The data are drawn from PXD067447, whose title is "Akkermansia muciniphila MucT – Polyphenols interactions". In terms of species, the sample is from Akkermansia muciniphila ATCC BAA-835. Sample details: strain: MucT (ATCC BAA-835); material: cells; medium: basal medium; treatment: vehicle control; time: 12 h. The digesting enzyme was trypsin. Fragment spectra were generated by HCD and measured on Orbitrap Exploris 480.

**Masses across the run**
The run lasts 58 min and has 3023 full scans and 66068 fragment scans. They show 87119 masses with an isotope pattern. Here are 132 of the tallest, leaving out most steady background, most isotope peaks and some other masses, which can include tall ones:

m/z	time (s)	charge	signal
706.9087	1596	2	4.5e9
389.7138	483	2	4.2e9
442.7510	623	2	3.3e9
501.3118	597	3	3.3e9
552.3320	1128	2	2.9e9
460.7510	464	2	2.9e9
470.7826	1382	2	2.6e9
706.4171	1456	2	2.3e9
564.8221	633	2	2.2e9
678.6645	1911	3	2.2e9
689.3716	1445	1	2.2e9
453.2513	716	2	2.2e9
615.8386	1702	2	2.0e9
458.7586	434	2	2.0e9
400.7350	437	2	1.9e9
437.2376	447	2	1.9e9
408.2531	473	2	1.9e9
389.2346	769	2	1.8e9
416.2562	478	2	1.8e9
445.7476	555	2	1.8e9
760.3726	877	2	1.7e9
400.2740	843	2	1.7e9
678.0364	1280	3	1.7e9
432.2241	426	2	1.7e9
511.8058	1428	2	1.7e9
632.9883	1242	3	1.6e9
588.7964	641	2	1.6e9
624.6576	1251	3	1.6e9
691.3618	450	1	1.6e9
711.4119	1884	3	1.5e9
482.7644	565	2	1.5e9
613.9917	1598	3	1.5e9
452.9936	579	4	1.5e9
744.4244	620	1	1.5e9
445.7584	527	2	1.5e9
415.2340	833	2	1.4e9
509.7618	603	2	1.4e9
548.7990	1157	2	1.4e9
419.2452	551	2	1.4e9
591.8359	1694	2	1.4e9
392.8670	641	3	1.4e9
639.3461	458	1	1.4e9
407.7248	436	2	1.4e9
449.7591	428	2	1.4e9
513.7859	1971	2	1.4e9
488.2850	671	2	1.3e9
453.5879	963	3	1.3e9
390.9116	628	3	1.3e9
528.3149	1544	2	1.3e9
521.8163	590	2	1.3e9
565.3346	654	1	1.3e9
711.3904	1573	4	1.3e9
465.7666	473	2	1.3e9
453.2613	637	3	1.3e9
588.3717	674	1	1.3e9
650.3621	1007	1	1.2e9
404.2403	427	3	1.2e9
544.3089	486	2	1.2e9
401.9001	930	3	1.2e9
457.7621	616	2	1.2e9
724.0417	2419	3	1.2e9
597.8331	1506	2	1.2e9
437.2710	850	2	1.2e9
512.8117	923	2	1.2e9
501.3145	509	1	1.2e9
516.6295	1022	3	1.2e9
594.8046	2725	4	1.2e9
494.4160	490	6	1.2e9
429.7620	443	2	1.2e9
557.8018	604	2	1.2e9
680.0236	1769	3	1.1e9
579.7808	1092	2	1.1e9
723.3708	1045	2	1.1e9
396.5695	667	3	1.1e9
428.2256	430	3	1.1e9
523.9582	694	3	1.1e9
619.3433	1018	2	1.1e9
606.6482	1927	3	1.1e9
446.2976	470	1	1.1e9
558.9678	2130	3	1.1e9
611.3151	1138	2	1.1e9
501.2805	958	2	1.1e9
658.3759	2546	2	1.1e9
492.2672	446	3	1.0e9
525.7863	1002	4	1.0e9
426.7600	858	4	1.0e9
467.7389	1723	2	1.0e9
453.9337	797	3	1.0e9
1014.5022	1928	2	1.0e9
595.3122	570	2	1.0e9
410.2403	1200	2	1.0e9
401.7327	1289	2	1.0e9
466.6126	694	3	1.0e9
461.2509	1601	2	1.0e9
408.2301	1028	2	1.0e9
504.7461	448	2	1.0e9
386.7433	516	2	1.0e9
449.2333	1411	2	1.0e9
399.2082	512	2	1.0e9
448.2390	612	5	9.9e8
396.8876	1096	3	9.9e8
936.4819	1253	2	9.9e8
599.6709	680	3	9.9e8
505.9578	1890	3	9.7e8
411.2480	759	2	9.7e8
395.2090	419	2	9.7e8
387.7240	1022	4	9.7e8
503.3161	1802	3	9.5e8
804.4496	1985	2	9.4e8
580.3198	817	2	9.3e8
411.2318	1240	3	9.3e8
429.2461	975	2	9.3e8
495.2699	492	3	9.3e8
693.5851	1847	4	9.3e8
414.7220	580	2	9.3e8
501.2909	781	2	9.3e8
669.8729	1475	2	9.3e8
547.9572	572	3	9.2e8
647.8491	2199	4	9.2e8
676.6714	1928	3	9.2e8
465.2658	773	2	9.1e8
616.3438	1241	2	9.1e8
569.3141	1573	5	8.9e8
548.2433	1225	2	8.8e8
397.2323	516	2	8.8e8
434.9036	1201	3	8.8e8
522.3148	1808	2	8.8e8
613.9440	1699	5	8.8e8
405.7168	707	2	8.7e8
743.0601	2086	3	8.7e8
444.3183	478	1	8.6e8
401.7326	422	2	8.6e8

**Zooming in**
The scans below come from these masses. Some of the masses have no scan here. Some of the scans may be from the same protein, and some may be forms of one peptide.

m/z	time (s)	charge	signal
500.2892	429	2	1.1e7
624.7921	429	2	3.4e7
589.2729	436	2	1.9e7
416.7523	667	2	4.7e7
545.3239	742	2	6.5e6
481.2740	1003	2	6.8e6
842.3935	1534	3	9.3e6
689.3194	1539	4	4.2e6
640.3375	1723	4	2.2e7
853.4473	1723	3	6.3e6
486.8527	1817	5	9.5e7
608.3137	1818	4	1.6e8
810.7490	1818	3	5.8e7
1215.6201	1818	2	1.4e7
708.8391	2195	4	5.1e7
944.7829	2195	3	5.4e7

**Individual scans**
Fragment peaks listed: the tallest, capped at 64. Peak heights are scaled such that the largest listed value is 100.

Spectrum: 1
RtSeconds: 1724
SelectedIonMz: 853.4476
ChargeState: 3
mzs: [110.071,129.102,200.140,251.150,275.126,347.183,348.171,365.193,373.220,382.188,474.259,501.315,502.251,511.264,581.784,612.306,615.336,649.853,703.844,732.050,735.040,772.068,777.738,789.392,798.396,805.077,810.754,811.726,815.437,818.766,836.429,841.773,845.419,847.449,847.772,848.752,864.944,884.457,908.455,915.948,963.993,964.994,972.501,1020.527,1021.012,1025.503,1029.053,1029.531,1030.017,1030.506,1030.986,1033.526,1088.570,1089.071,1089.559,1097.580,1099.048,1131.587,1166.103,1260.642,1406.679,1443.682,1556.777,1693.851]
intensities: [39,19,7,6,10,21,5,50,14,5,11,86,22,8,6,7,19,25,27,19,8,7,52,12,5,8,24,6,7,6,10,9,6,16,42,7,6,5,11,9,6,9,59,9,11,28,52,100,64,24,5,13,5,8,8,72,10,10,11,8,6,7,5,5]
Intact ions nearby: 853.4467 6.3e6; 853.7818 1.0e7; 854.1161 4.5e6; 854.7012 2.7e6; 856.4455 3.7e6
Proposed peptides:
1. NLHHISQTLTDLFHREDPTRK	fairly confident
Protein: Glycoside hydrolase family 2 sugar binding (Amuc_0290, B2UMS6)
Marked peaks:
| m/z | ion |
|---|---|
| 110.07 | imm(H) |
| 129.10 | y1-18 |
| 200.14 | a2 |
| 251.15 | int(LH) |
| 275.13 | int(HH) |
| 347.18 | b3-18 |
| 348.17 | b3-17 |
| 365.19 | b3 |
| 474.26 | a4 |
| 501.32 | y4 |
| 502.25 | b4 |
| 511.26 | y8-17^2 |
| 615.34 | b5 |
| 649.85 | y10^2 |
| 732.05 | y18^3 |
| 777.74 | y19^3 |
| 815.44 | y20^3 |
| 847.45 | parent-18^3 |
| 847.77 | parent-17^3 |
| 864.94 | y14^2 |
| 884.46 | y7-17 |
| 963.99 | y16-17^2 |
| 972.50 | y16^2 |
| 1020.53 | y8-18 |
| 1021.01 | b17-17^2 |
| 1029.05 | y17^2 |
| 1088.57 | y18-18^2 |
| 1089.07 | y18-17^2 |
| 1097.58 | y18^2 |
| 1166.10 | y19^2 |
| 1260.64 | b11 |

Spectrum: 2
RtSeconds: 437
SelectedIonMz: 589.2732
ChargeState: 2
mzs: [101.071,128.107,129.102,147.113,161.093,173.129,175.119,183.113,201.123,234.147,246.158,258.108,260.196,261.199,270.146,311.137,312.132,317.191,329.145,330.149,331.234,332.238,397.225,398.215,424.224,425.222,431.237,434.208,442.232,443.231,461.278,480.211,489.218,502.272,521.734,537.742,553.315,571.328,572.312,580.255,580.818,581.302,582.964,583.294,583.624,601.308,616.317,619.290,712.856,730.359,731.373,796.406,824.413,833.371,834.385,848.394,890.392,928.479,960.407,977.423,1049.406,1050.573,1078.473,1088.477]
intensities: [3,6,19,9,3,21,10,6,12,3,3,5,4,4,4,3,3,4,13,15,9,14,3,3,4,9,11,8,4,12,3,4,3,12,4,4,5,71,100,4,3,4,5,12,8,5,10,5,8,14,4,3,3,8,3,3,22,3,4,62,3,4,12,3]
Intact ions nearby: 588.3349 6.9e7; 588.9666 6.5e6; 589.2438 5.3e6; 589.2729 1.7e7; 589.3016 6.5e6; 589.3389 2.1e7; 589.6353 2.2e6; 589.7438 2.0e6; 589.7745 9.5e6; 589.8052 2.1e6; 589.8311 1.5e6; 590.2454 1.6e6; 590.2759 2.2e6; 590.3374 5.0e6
Proposed peptides:
1. VTSGCNNANAAR	confident
Protein: Glycoside hydrolase family 2 sugar binding (Amuc_0290, B2UMS6)
Marked peaks:
| m/z | ion |
|---|---|
| 173.13 | a2 |
| 175.12 | y1 |
| 183.11 | b2-18 |
| 201.12 | b2 |
| 246.16 | y2 |
| 270.15 | b3-18 |
| 317.19 | y3 |
| 431.24 | y4 |
| 480.21 | y10-18^2 |
| 489.22 | y10^2 |
| 502.27 | y5 |
| 616.32 | y6 |
| 730.36 | y7 |
| 833.37 | y8 |
| 890.39 | y9 |
| 960.41 | y10-17 |
| 977.42 | y10 |
| 1078.47 | y11 |

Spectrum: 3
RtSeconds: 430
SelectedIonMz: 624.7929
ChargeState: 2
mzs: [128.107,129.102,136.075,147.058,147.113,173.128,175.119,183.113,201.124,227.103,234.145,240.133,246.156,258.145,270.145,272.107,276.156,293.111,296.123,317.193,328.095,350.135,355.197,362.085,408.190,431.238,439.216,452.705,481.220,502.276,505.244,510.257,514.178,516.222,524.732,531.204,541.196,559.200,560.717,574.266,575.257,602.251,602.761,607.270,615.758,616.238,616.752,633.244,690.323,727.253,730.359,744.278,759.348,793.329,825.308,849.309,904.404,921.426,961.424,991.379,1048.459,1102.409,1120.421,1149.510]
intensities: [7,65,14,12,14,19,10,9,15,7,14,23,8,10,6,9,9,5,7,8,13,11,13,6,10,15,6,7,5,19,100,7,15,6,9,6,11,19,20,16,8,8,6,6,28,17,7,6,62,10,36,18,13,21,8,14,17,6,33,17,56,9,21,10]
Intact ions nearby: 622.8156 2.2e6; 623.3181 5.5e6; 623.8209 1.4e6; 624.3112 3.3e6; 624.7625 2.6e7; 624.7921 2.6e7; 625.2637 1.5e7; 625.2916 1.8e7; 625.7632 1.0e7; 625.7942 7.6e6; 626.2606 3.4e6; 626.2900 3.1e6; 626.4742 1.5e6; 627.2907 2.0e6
Compared with scan 2, the neutral mass is about 71.04 Da heavier. Shared peaks include scan 2's b2, y1, y2, y3, y4, y5 and y7. Moved by the same mass, divided by the ion's charge: that scan's y8 to 904.40, y9 to 961.42, y10 to 1048.46, y10^2 to 524.73, y11 to 1149.51.
Proposed peptides:
1. VTSGC[Propionamide]NNANAAR	fairly confident
Protein: Glycoside hydrolase family 2 sugar binding (Amuc_0290, B2UMS6)
Marked peaks:
| m/z | ion |
|---|---|
| 173.13 | a2 |
| 175.12 | y1 |
| 183.11 | b2-18 |
| 201.12 | b2 |
| 246.16 | y2 |
| 270.15 | b3-18 |
| 317.19 | y3 |
| 431.24 | y4 |
| 452.71 | y8^2 |
| 481.22 | y9^2 |
| 502.28 | y5 |
| 516.22 | y10-17^2 |
| 524.73 | y10^2 |
| 575.26 | y11^2 |
| 616.24 | b6-17 |
| 730.36 | y7 |
| 904.40 | y8 |
| 961.42 | y9 |
| 1048.46 | y10 |
| 1149.51 | y11 |

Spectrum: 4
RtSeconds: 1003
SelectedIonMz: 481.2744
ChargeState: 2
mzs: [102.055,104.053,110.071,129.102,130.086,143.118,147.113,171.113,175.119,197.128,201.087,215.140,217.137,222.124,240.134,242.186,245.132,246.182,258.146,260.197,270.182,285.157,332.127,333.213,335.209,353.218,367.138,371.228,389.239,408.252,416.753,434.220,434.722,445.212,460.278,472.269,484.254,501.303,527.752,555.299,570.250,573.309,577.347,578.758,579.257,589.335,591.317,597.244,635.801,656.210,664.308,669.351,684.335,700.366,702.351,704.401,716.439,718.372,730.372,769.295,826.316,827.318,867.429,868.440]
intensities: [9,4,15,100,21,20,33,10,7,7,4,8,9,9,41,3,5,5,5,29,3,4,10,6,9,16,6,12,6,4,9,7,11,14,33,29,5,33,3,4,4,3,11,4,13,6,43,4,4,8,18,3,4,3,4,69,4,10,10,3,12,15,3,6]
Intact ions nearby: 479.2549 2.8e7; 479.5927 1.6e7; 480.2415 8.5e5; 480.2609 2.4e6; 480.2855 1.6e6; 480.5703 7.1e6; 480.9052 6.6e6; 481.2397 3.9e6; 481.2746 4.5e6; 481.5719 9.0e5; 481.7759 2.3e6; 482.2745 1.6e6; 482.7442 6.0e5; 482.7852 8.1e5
Proposed peptides:
1. EKLMAELK	confident
Protein: Glycoside hydrolase family 2 sugar binding (Amuc_0290, B2UMS6)
Marked peaks:
| m/z | ion |
|---|---|
| 102.06 | a1 |
| 104.05 | imm(M) |
| 129.10 | y1-18 |
| 130.09 | y1-17 |
| 147.11 | y1 |
| 201.09 | int(AE) |
| 217.14 | int(LM-28) |
| 240.13 | b2-18 |
| 242.19 | y2-18 |
| 245.13 | int(LM) |
| 258.15 | b2 |
| 260.20 | y2 |
| 332.13 | int(MAE) |
| 353.22 | b3-18 |
| 371.23 | b3 |
| 389.24 | y3 |
| 416.75 | y7^2 |
| 445.21 | int(LMAE) |
| 460.28 | y4 |
| 472.27 | parent-18^2 |
| 484.25 | b4-18 |
| 555.30 | b5-18 |
| 573.31 | b5 |
| 591.32 | y5 |
| 684.34 | b6-18 |
| 702.35 | b6 |
| 704.40 | y6 |
Probably co-isolated: LGICGEHGGDPASVK [z=3] - b2 171.11, y2 246.18, y3 333.21, y5 501.30, y8 730.37, y9 867.43

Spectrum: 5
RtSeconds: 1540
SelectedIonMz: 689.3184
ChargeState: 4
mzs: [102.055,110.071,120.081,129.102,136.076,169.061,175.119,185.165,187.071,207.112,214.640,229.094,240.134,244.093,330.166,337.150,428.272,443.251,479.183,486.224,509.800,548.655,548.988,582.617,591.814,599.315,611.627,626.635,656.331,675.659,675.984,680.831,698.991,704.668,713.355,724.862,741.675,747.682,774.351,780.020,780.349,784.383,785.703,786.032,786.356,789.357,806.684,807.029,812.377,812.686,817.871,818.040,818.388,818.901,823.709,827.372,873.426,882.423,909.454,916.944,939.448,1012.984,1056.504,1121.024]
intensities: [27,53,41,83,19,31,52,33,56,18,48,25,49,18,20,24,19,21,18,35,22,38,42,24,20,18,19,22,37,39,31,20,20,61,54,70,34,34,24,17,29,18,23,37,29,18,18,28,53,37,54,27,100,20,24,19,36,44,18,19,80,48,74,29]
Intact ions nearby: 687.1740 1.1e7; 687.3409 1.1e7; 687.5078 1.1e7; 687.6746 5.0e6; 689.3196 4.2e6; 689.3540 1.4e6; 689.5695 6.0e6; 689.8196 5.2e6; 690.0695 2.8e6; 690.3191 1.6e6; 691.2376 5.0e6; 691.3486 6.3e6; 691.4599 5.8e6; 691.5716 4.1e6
Proposed peptides:
1. EGVNNESFNEWHERDVVNLC[Propionamide]HR	leaning
Protein: Glycoside hydrolase family 2 sugar binding (Amuc_0290, B2UMS6), if the peptide is right
Marked peaks:
| m/z | ion |
|---|---|
| 102.06 | a1 |
| 110.07 | imm(H) |
| 120.08 | imm(F) |
| 169.06 | b2-18 |
| 175.12 | y1 |
| 187.07 | b2 |
| 229.09 | int(NN) |
| 244.09 | int(NE) |
| 486.22 | y3 |
| 591.81 | y9^2 |
| 599.32 | y4 |
| 626.64 | y14^3 |
| 656.33 | y10^2 |
| 675.66 | y15^3 |
| 704.67 | y16^3 |
| 713.36 | y5 |
| 724.86 | y11^2 |
| 747.68 | y17^3 |
| 785.70 | y18^3 |
| 786.03 | y18^3+i |
| 823.71 | y19^3 |
| 873.43 | y13-18^2 |
| 882.42 | y13^2 |
| 939.45 | y14^2 |
| 1012.98 | y15^2 |
| 1056.50 | y16^2 |
| 1121.02 | y17^2 |

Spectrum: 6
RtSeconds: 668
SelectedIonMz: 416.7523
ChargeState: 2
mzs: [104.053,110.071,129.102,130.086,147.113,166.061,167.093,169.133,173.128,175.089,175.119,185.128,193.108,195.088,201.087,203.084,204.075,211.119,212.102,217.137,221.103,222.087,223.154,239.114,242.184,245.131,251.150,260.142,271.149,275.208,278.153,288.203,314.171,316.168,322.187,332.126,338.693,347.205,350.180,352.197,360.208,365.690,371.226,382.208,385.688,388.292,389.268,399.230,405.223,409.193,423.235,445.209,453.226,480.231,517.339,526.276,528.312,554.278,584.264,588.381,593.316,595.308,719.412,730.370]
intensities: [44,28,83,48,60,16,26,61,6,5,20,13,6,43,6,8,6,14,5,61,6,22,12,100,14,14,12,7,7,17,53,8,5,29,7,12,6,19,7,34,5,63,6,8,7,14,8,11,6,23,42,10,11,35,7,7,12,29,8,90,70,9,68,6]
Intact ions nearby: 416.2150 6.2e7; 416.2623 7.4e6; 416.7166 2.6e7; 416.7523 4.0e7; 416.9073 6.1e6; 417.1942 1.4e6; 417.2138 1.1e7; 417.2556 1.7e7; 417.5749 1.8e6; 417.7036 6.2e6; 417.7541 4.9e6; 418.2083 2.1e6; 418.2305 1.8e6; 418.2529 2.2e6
Proposed peptides:
1. LMAELKK	confident
Protein: Glycoside hydrolase family 2 sugar binding (Amuc_0290, B2UMS6)
Marked peaks:
| m/z | ion |
|---|---|
| 104.05 | imm(M) |
| 129.10 | y1-18 |
| 130.09 | y1-17 |
| 147.11 | y1 |
| 217.14 | a2 |
| 245.13 | b2 |
| 275.21 | y2 |
| 314.17 | int(AEL) |
| 316.17 | b3 |
| 332.13 | int(MAE) |
| 360.21 | y6^2 |
| 371.23 | int(ELK) |
| 388.29 | y3 |
| 445.21 | b4 |
| 517.34 | y4 |
| 588.38 | y5 |
| 719.41 | y6 |
Probably co-isolated: THIAMMK [z=2] - b2 239.11, y2 278.15, b3 352.20, y3 409.19, b4 423.24, y4 480.23, b5 554.28, y5 593.32, y6 730.37

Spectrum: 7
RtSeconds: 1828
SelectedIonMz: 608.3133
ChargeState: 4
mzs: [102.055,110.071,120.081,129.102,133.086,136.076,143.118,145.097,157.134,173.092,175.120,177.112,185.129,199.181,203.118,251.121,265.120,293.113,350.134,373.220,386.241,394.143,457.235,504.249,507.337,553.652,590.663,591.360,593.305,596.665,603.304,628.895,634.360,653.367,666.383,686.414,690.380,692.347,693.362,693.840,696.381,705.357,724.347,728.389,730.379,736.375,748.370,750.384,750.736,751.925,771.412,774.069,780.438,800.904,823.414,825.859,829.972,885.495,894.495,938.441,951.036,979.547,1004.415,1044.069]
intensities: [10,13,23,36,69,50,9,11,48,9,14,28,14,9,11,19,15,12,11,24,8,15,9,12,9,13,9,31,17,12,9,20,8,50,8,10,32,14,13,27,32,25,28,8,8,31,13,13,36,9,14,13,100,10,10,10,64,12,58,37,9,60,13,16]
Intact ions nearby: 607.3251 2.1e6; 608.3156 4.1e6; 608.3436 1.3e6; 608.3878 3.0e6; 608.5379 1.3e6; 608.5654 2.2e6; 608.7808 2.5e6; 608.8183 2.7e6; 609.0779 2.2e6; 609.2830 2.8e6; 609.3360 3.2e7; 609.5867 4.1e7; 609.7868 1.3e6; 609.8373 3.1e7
Proposed peptides:
1. NLHHISQTLTDLFHREDPTR	fairly confident
Protein: Glycoside hydrolase family 2 sugar binding (Amuc_0290, B2UMS6)
Marked peaks:
| m/z | ion |
|---|---|
| 102.06 | imm(E) |
| 110.07 | imm(H) |
| 120.08 | imm(F) |
| 175.12 | y1 |
| 373.22 | y3 |
| 457.24 | b8-18^2 |
| 693.84 | y11^2 |
| 750.38 | y12^2 |
| 800.90 | y13^2 |

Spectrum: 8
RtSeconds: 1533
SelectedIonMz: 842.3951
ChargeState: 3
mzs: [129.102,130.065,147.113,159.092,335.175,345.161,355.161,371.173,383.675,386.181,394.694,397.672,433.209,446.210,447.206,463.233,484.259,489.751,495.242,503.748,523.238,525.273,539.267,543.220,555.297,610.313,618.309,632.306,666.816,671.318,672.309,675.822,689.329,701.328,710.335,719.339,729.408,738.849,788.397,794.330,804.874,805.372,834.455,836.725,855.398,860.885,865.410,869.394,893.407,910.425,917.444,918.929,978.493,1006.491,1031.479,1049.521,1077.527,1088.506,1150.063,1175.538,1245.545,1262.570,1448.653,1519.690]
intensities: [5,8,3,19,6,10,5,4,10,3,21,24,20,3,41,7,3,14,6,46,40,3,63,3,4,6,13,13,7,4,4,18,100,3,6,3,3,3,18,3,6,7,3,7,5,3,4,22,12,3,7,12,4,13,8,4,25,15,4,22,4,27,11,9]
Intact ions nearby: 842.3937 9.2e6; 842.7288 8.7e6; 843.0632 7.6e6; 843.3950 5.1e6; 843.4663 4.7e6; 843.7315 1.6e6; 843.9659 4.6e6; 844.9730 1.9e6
Proposed peptides:
1. DRNHPC[Propionamide]VIAWSSGNEVPEQGMK	leaning
Protein: Glycoside hydrolase family 2 sugar binding (Amuc_0290, B2UMS6), if the peptide is right
Marked peaks:
| m/z | ion |
|---|---|
| 129.10 | y1-18 |
| 147.11 | y1 |
| 159.09 | imm(W) |
| 335.18 | y3 |
| 355.16 | int(PEQ) |
| 371.17 | int(PC[Propionamide]V) |
| 386.18 | b3 |
| 397.67 | b6^2 |
| 446.21 | y4-17 |
| 447.21 | b7^2 |
| 463.23 | y4 |
| 484.26 | int(PC[Propionamide]VI) |
| 495.24 | a4 |
| 503.75 | b8^2 |
| 523.24 | b4 |
| 539.27 | b9^2 |
| 543.22 | int(PEQGM) |
| 555.30 | int(PC[Propionamide]VIA) |
| 632.31 | b10^2 |
| 666.82 | b11-18^2 |
| 671.32 | y6-18 |
| 672.31 | y6-17 |
| 675.82 | b11^2 |
| 689.33 | y6 |
| 710.34 | b12-18^2 |
| 719.34 | b12^2 |
| 738.85 | b13-18^2 |
| 788.40 | y7 |
| 794.33 | b6 |
| 804.87 | b14^2 |
| 805.37 | b14^2+i |
| 836.73 | parent-17^3 |
| 860.89 | b15-17^2 |
| 865.41 | a7 |
| 869.39 | b15^2 |
| 893.41 | b7 |
| 917.44 | y8 |
| 918.93 | b16^2 |
| 978.49 | a8 |
| 1006.49 | b8 |
| 1031.48 | y9 |
| 1077.53 | b9 |
| 1088.51 | y10 |
| 1175.54 | y11 |
| 1245.55 | y12-17 |
| 1262.57 | y12 |
| 1448.65 | y13 |
| 1519.69 | y14 |

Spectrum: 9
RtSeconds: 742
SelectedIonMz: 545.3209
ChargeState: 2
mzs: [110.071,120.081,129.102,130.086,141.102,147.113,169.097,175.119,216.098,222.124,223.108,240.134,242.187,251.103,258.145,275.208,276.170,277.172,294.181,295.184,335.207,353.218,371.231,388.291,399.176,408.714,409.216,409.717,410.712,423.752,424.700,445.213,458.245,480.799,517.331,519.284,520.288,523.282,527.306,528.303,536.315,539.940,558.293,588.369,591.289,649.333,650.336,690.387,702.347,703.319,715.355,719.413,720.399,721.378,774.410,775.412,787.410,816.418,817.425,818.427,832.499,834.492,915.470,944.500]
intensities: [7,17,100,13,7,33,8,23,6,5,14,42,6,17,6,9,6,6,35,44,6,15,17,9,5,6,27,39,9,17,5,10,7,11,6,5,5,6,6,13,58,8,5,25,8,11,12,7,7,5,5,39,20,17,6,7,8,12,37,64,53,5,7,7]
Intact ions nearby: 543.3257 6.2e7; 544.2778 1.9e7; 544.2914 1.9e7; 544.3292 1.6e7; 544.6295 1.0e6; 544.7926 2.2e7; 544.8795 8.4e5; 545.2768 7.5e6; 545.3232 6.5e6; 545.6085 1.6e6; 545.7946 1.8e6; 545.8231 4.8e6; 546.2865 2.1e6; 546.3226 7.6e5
Relative to scan 4, this peptide measures about 128.09 Da heavier. The peaks in common include that scan's b2, b3, b6 and y1. Moved by the same mass: that scan's y2 to 388.29 (y3 here), y3 to 517.33 (y4 here), y4 to 588.37 (y5 here), y5 to 719.41 (y6 here), y6 to 832.50 (y7 here).
Proposed peptides:
1. EKLMAELKK	confident
Protein: Glycoside hydrolase family 2 sugar binding (Amuc_0290, B2UMS6)
Marked peaks:
| m/z | ion |
|---|---|
| 129.10 | y1-18 |
| 130.09 | y1-17 |
| 147.11 | y1 |
| 240.13 | b2-18 |
| 258.15 | b2 |
| 275.21 | y2 |
| 353.22 | b3-18 |
| 371.23 | b3 |
| 388.29 | y3 |
| 445.21 | int(LMAE) |
| 480.80 | y8^2 |
| 517.33 | y4 |
| 536.32 | parent-18^2 |
| 588.37 | y5 |
| 702.35 | b6 |
| 719.41 | y6 |
| 832.50 | y7 |

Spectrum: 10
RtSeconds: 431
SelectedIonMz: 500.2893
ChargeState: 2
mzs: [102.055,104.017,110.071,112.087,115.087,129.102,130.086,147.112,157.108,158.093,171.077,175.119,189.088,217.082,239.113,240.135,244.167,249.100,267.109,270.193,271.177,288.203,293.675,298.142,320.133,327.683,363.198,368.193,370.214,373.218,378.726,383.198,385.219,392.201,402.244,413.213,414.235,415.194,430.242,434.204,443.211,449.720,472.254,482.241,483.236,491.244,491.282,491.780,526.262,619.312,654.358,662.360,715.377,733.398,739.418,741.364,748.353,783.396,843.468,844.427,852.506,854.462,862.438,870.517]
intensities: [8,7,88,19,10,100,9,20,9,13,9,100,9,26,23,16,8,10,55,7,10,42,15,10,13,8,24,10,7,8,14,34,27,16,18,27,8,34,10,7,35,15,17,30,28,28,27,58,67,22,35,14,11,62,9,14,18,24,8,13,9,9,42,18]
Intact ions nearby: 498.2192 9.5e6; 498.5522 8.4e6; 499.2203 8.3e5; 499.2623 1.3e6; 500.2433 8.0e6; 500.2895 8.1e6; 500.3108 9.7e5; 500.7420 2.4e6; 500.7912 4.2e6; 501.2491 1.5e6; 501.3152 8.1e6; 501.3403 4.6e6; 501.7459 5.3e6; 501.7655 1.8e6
Proposed peptides:
1. KLGDRAPSR	fairly confident
Protein: Glycoside hydrolase family 2 sugar binding (Amuc_0290, B2UMS6)
Marked peaks:
| m/z | ion |
|---|---|
| 112.09 | imm(R-17) |
| 157.11 | y1-18 |
| 158.09 | y1-17 |
| 175.12 | y1 |
| 293.68 | y5^2 |
| 413.21 | y4-17 |
| 414.24 | b4 |
| 430.24 | y4 |
| 491.28 | parent-18^2 |
| 491.78 | parent-17^2 |
| 741.36 | y7-17 |
| 854.46 | y8-17 |

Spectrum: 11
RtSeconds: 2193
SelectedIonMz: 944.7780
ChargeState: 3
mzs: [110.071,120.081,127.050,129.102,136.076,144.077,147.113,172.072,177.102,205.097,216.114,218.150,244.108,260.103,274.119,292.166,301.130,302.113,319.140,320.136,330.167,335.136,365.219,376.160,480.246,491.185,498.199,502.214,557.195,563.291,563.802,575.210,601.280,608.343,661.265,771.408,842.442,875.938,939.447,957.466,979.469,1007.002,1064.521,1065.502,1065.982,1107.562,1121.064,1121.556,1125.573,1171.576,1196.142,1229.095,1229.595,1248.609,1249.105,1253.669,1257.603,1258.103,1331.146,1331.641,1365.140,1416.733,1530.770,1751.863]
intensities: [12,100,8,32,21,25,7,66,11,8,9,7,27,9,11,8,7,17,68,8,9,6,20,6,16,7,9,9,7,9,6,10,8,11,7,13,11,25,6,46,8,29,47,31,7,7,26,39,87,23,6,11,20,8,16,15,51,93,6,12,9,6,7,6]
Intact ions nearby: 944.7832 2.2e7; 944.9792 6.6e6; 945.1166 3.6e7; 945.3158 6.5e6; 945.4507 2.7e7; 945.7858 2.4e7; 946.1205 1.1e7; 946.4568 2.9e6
Proposed peptides:
1. NGFGDTLDVYGYNYKPWAYKDFAK	fairly confident
Protein: Glycoside hydrolase family 2 sugar binding (Amuc_0290, B2UMS6)
Marked peaks:
| m/z | ion |
|---|---|
| 120.08 | imm(F) |
| 129.10 | y1-18 |
| 136.08 | imm(Y) |
| 144.08 | a2 |
| 147.11 | y1 |
| 172.07 | b2 |
| 177.10 | int(GF-28) |
| 205.10 | int(GF) |
| 218.15 | y2 |
| 292.17 | int(YK) |
| 301.13 | b3-18 |
| 302.11 | b3-17 |
| 319.14 | b3 |
| 330.17 | int(DTL) |
| 335.14 | int(GYN) |
| 365.22 | y3 |
| 376.16 | b4 |
| 480.25 | y4 |
| 491.19 | b5 |
| 498.20 | int(YGYN) |
| 563.29 | y9^2 |
| 575.21 | b6-17 |
| 608.34 | y5 |
| 771.41 | y6 |
| 842.44 | y7 |
| 875.94 | y14^2 |
| 957.47 | y15^2 |
| 1007.00 | y16^2 |
| 1064.52 | y17^2 |
| 1107.56 | y9-18 |
| 1121.06 | y18^2 |
| 1121.56 | y18^2+i |
| 1125.57 | y9 |
| 1171.58 | y19^2 |
| 1229.10 | y20^2 |
| 1229.60 | y20^2+i |
| 1248.61 | y21-18^2 |
| 1249.11 | y21-18^2+i |
| 1253.67 | y10 |
| 1257.60 | y21^2 |
| 1258.10 | y21^2+i |
| 1331.15 | y22^2 |
| 1331.64 | y22^2+i |
| 1416.73 | y11 |
| 1530.77 | y12 |

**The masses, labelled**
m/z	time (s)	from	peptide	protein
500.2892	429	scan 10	KLGDRAPSR	Glycoside hydrolase family 2 sugar binding (B2UMS6)
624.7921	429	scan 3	VTSGC[Propionamide]NNANAAR	Glycoside hydrolase family 2 sugar binding (B2UMS6)
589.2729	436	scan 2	VTSGCNNANAAR	Glycoside hydrolase family 2 sugar binding (B2UMS6)
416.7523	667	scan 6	LMAELKK	Glycoside hydrolase family 2 sugar binding (B2UMS6)
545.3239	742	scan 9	EKLMAELKK	Glycoside hydrolase family 2 sugar binding (B2UMS6)
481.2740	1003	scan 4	EKLMAELK	Glycoside hydrolase family 2 sugar binding (B2UMS6)
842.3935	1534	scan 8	DRNHPC[Propionamide]VIAWSSGNEVPEQGMK (uncertain)	Glycoside hydrolase family 2 sugar binding (B2UMS6), if the peptide is right
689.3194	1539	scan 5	EGVNNESFNEWHERDVVNLC[Propionamide]HR (uncertain)	Glycoside hydrolase family 2 sugar binding (B2UMS6), if the peptide is right
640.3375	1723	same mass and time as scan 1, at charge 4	NLHHISQTLTDLFHREDPTRK	Glycoside hydrolase family 2 sugar binding (B2UMS6)
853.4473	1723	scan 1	NLHHISQTLTDLFHREDPTRK	Glycoside hydrolase family 2 sugar binding (B2UMS6)
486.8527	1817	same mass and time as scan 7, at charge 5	NLHHISQTLTDLFHREDPTR	Glycoside hydrolase family 2 sugar binding (B2UMS6)
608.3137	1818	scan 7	NLHHISQTLTDLFHREDPTR	Glycoside hydrolase family 2 sugar binding (B2UMS6)
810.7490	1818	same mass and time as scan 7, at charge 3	NLHHISQTLTDLFHREDPTR	Glycoside hydrolase family 2 sugar binding (B2UMS6)
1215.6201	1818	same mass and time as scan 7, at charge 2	NLHHISQTLTDLFHREDPTR	Glycoside hydrolase family 2 sugar binding (B2UMS6)
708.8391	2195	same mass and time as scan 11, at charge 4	NGFGDTLDVYGYNYKPWAYKDFAK	Glycoside hydrolase family 2 sugar binding (B2UMS6)
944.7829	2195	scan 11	NGFGDTLDVYGYNYKPWAYKDFAK	Glycoside hydrolase family 2 sugar binding (B2UMS6)

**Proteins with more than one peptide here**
- Scans 1, 2, 3, 4, 6, 7, 9, 10 and 11: 8 peptides of Glycoside hydrolase family 2 sugar binding (Amuc_0290, B2UMS6). These scans cover residues 581-637 and 738-754 of its 986 residues. Scans 5 and 8 may belong here too.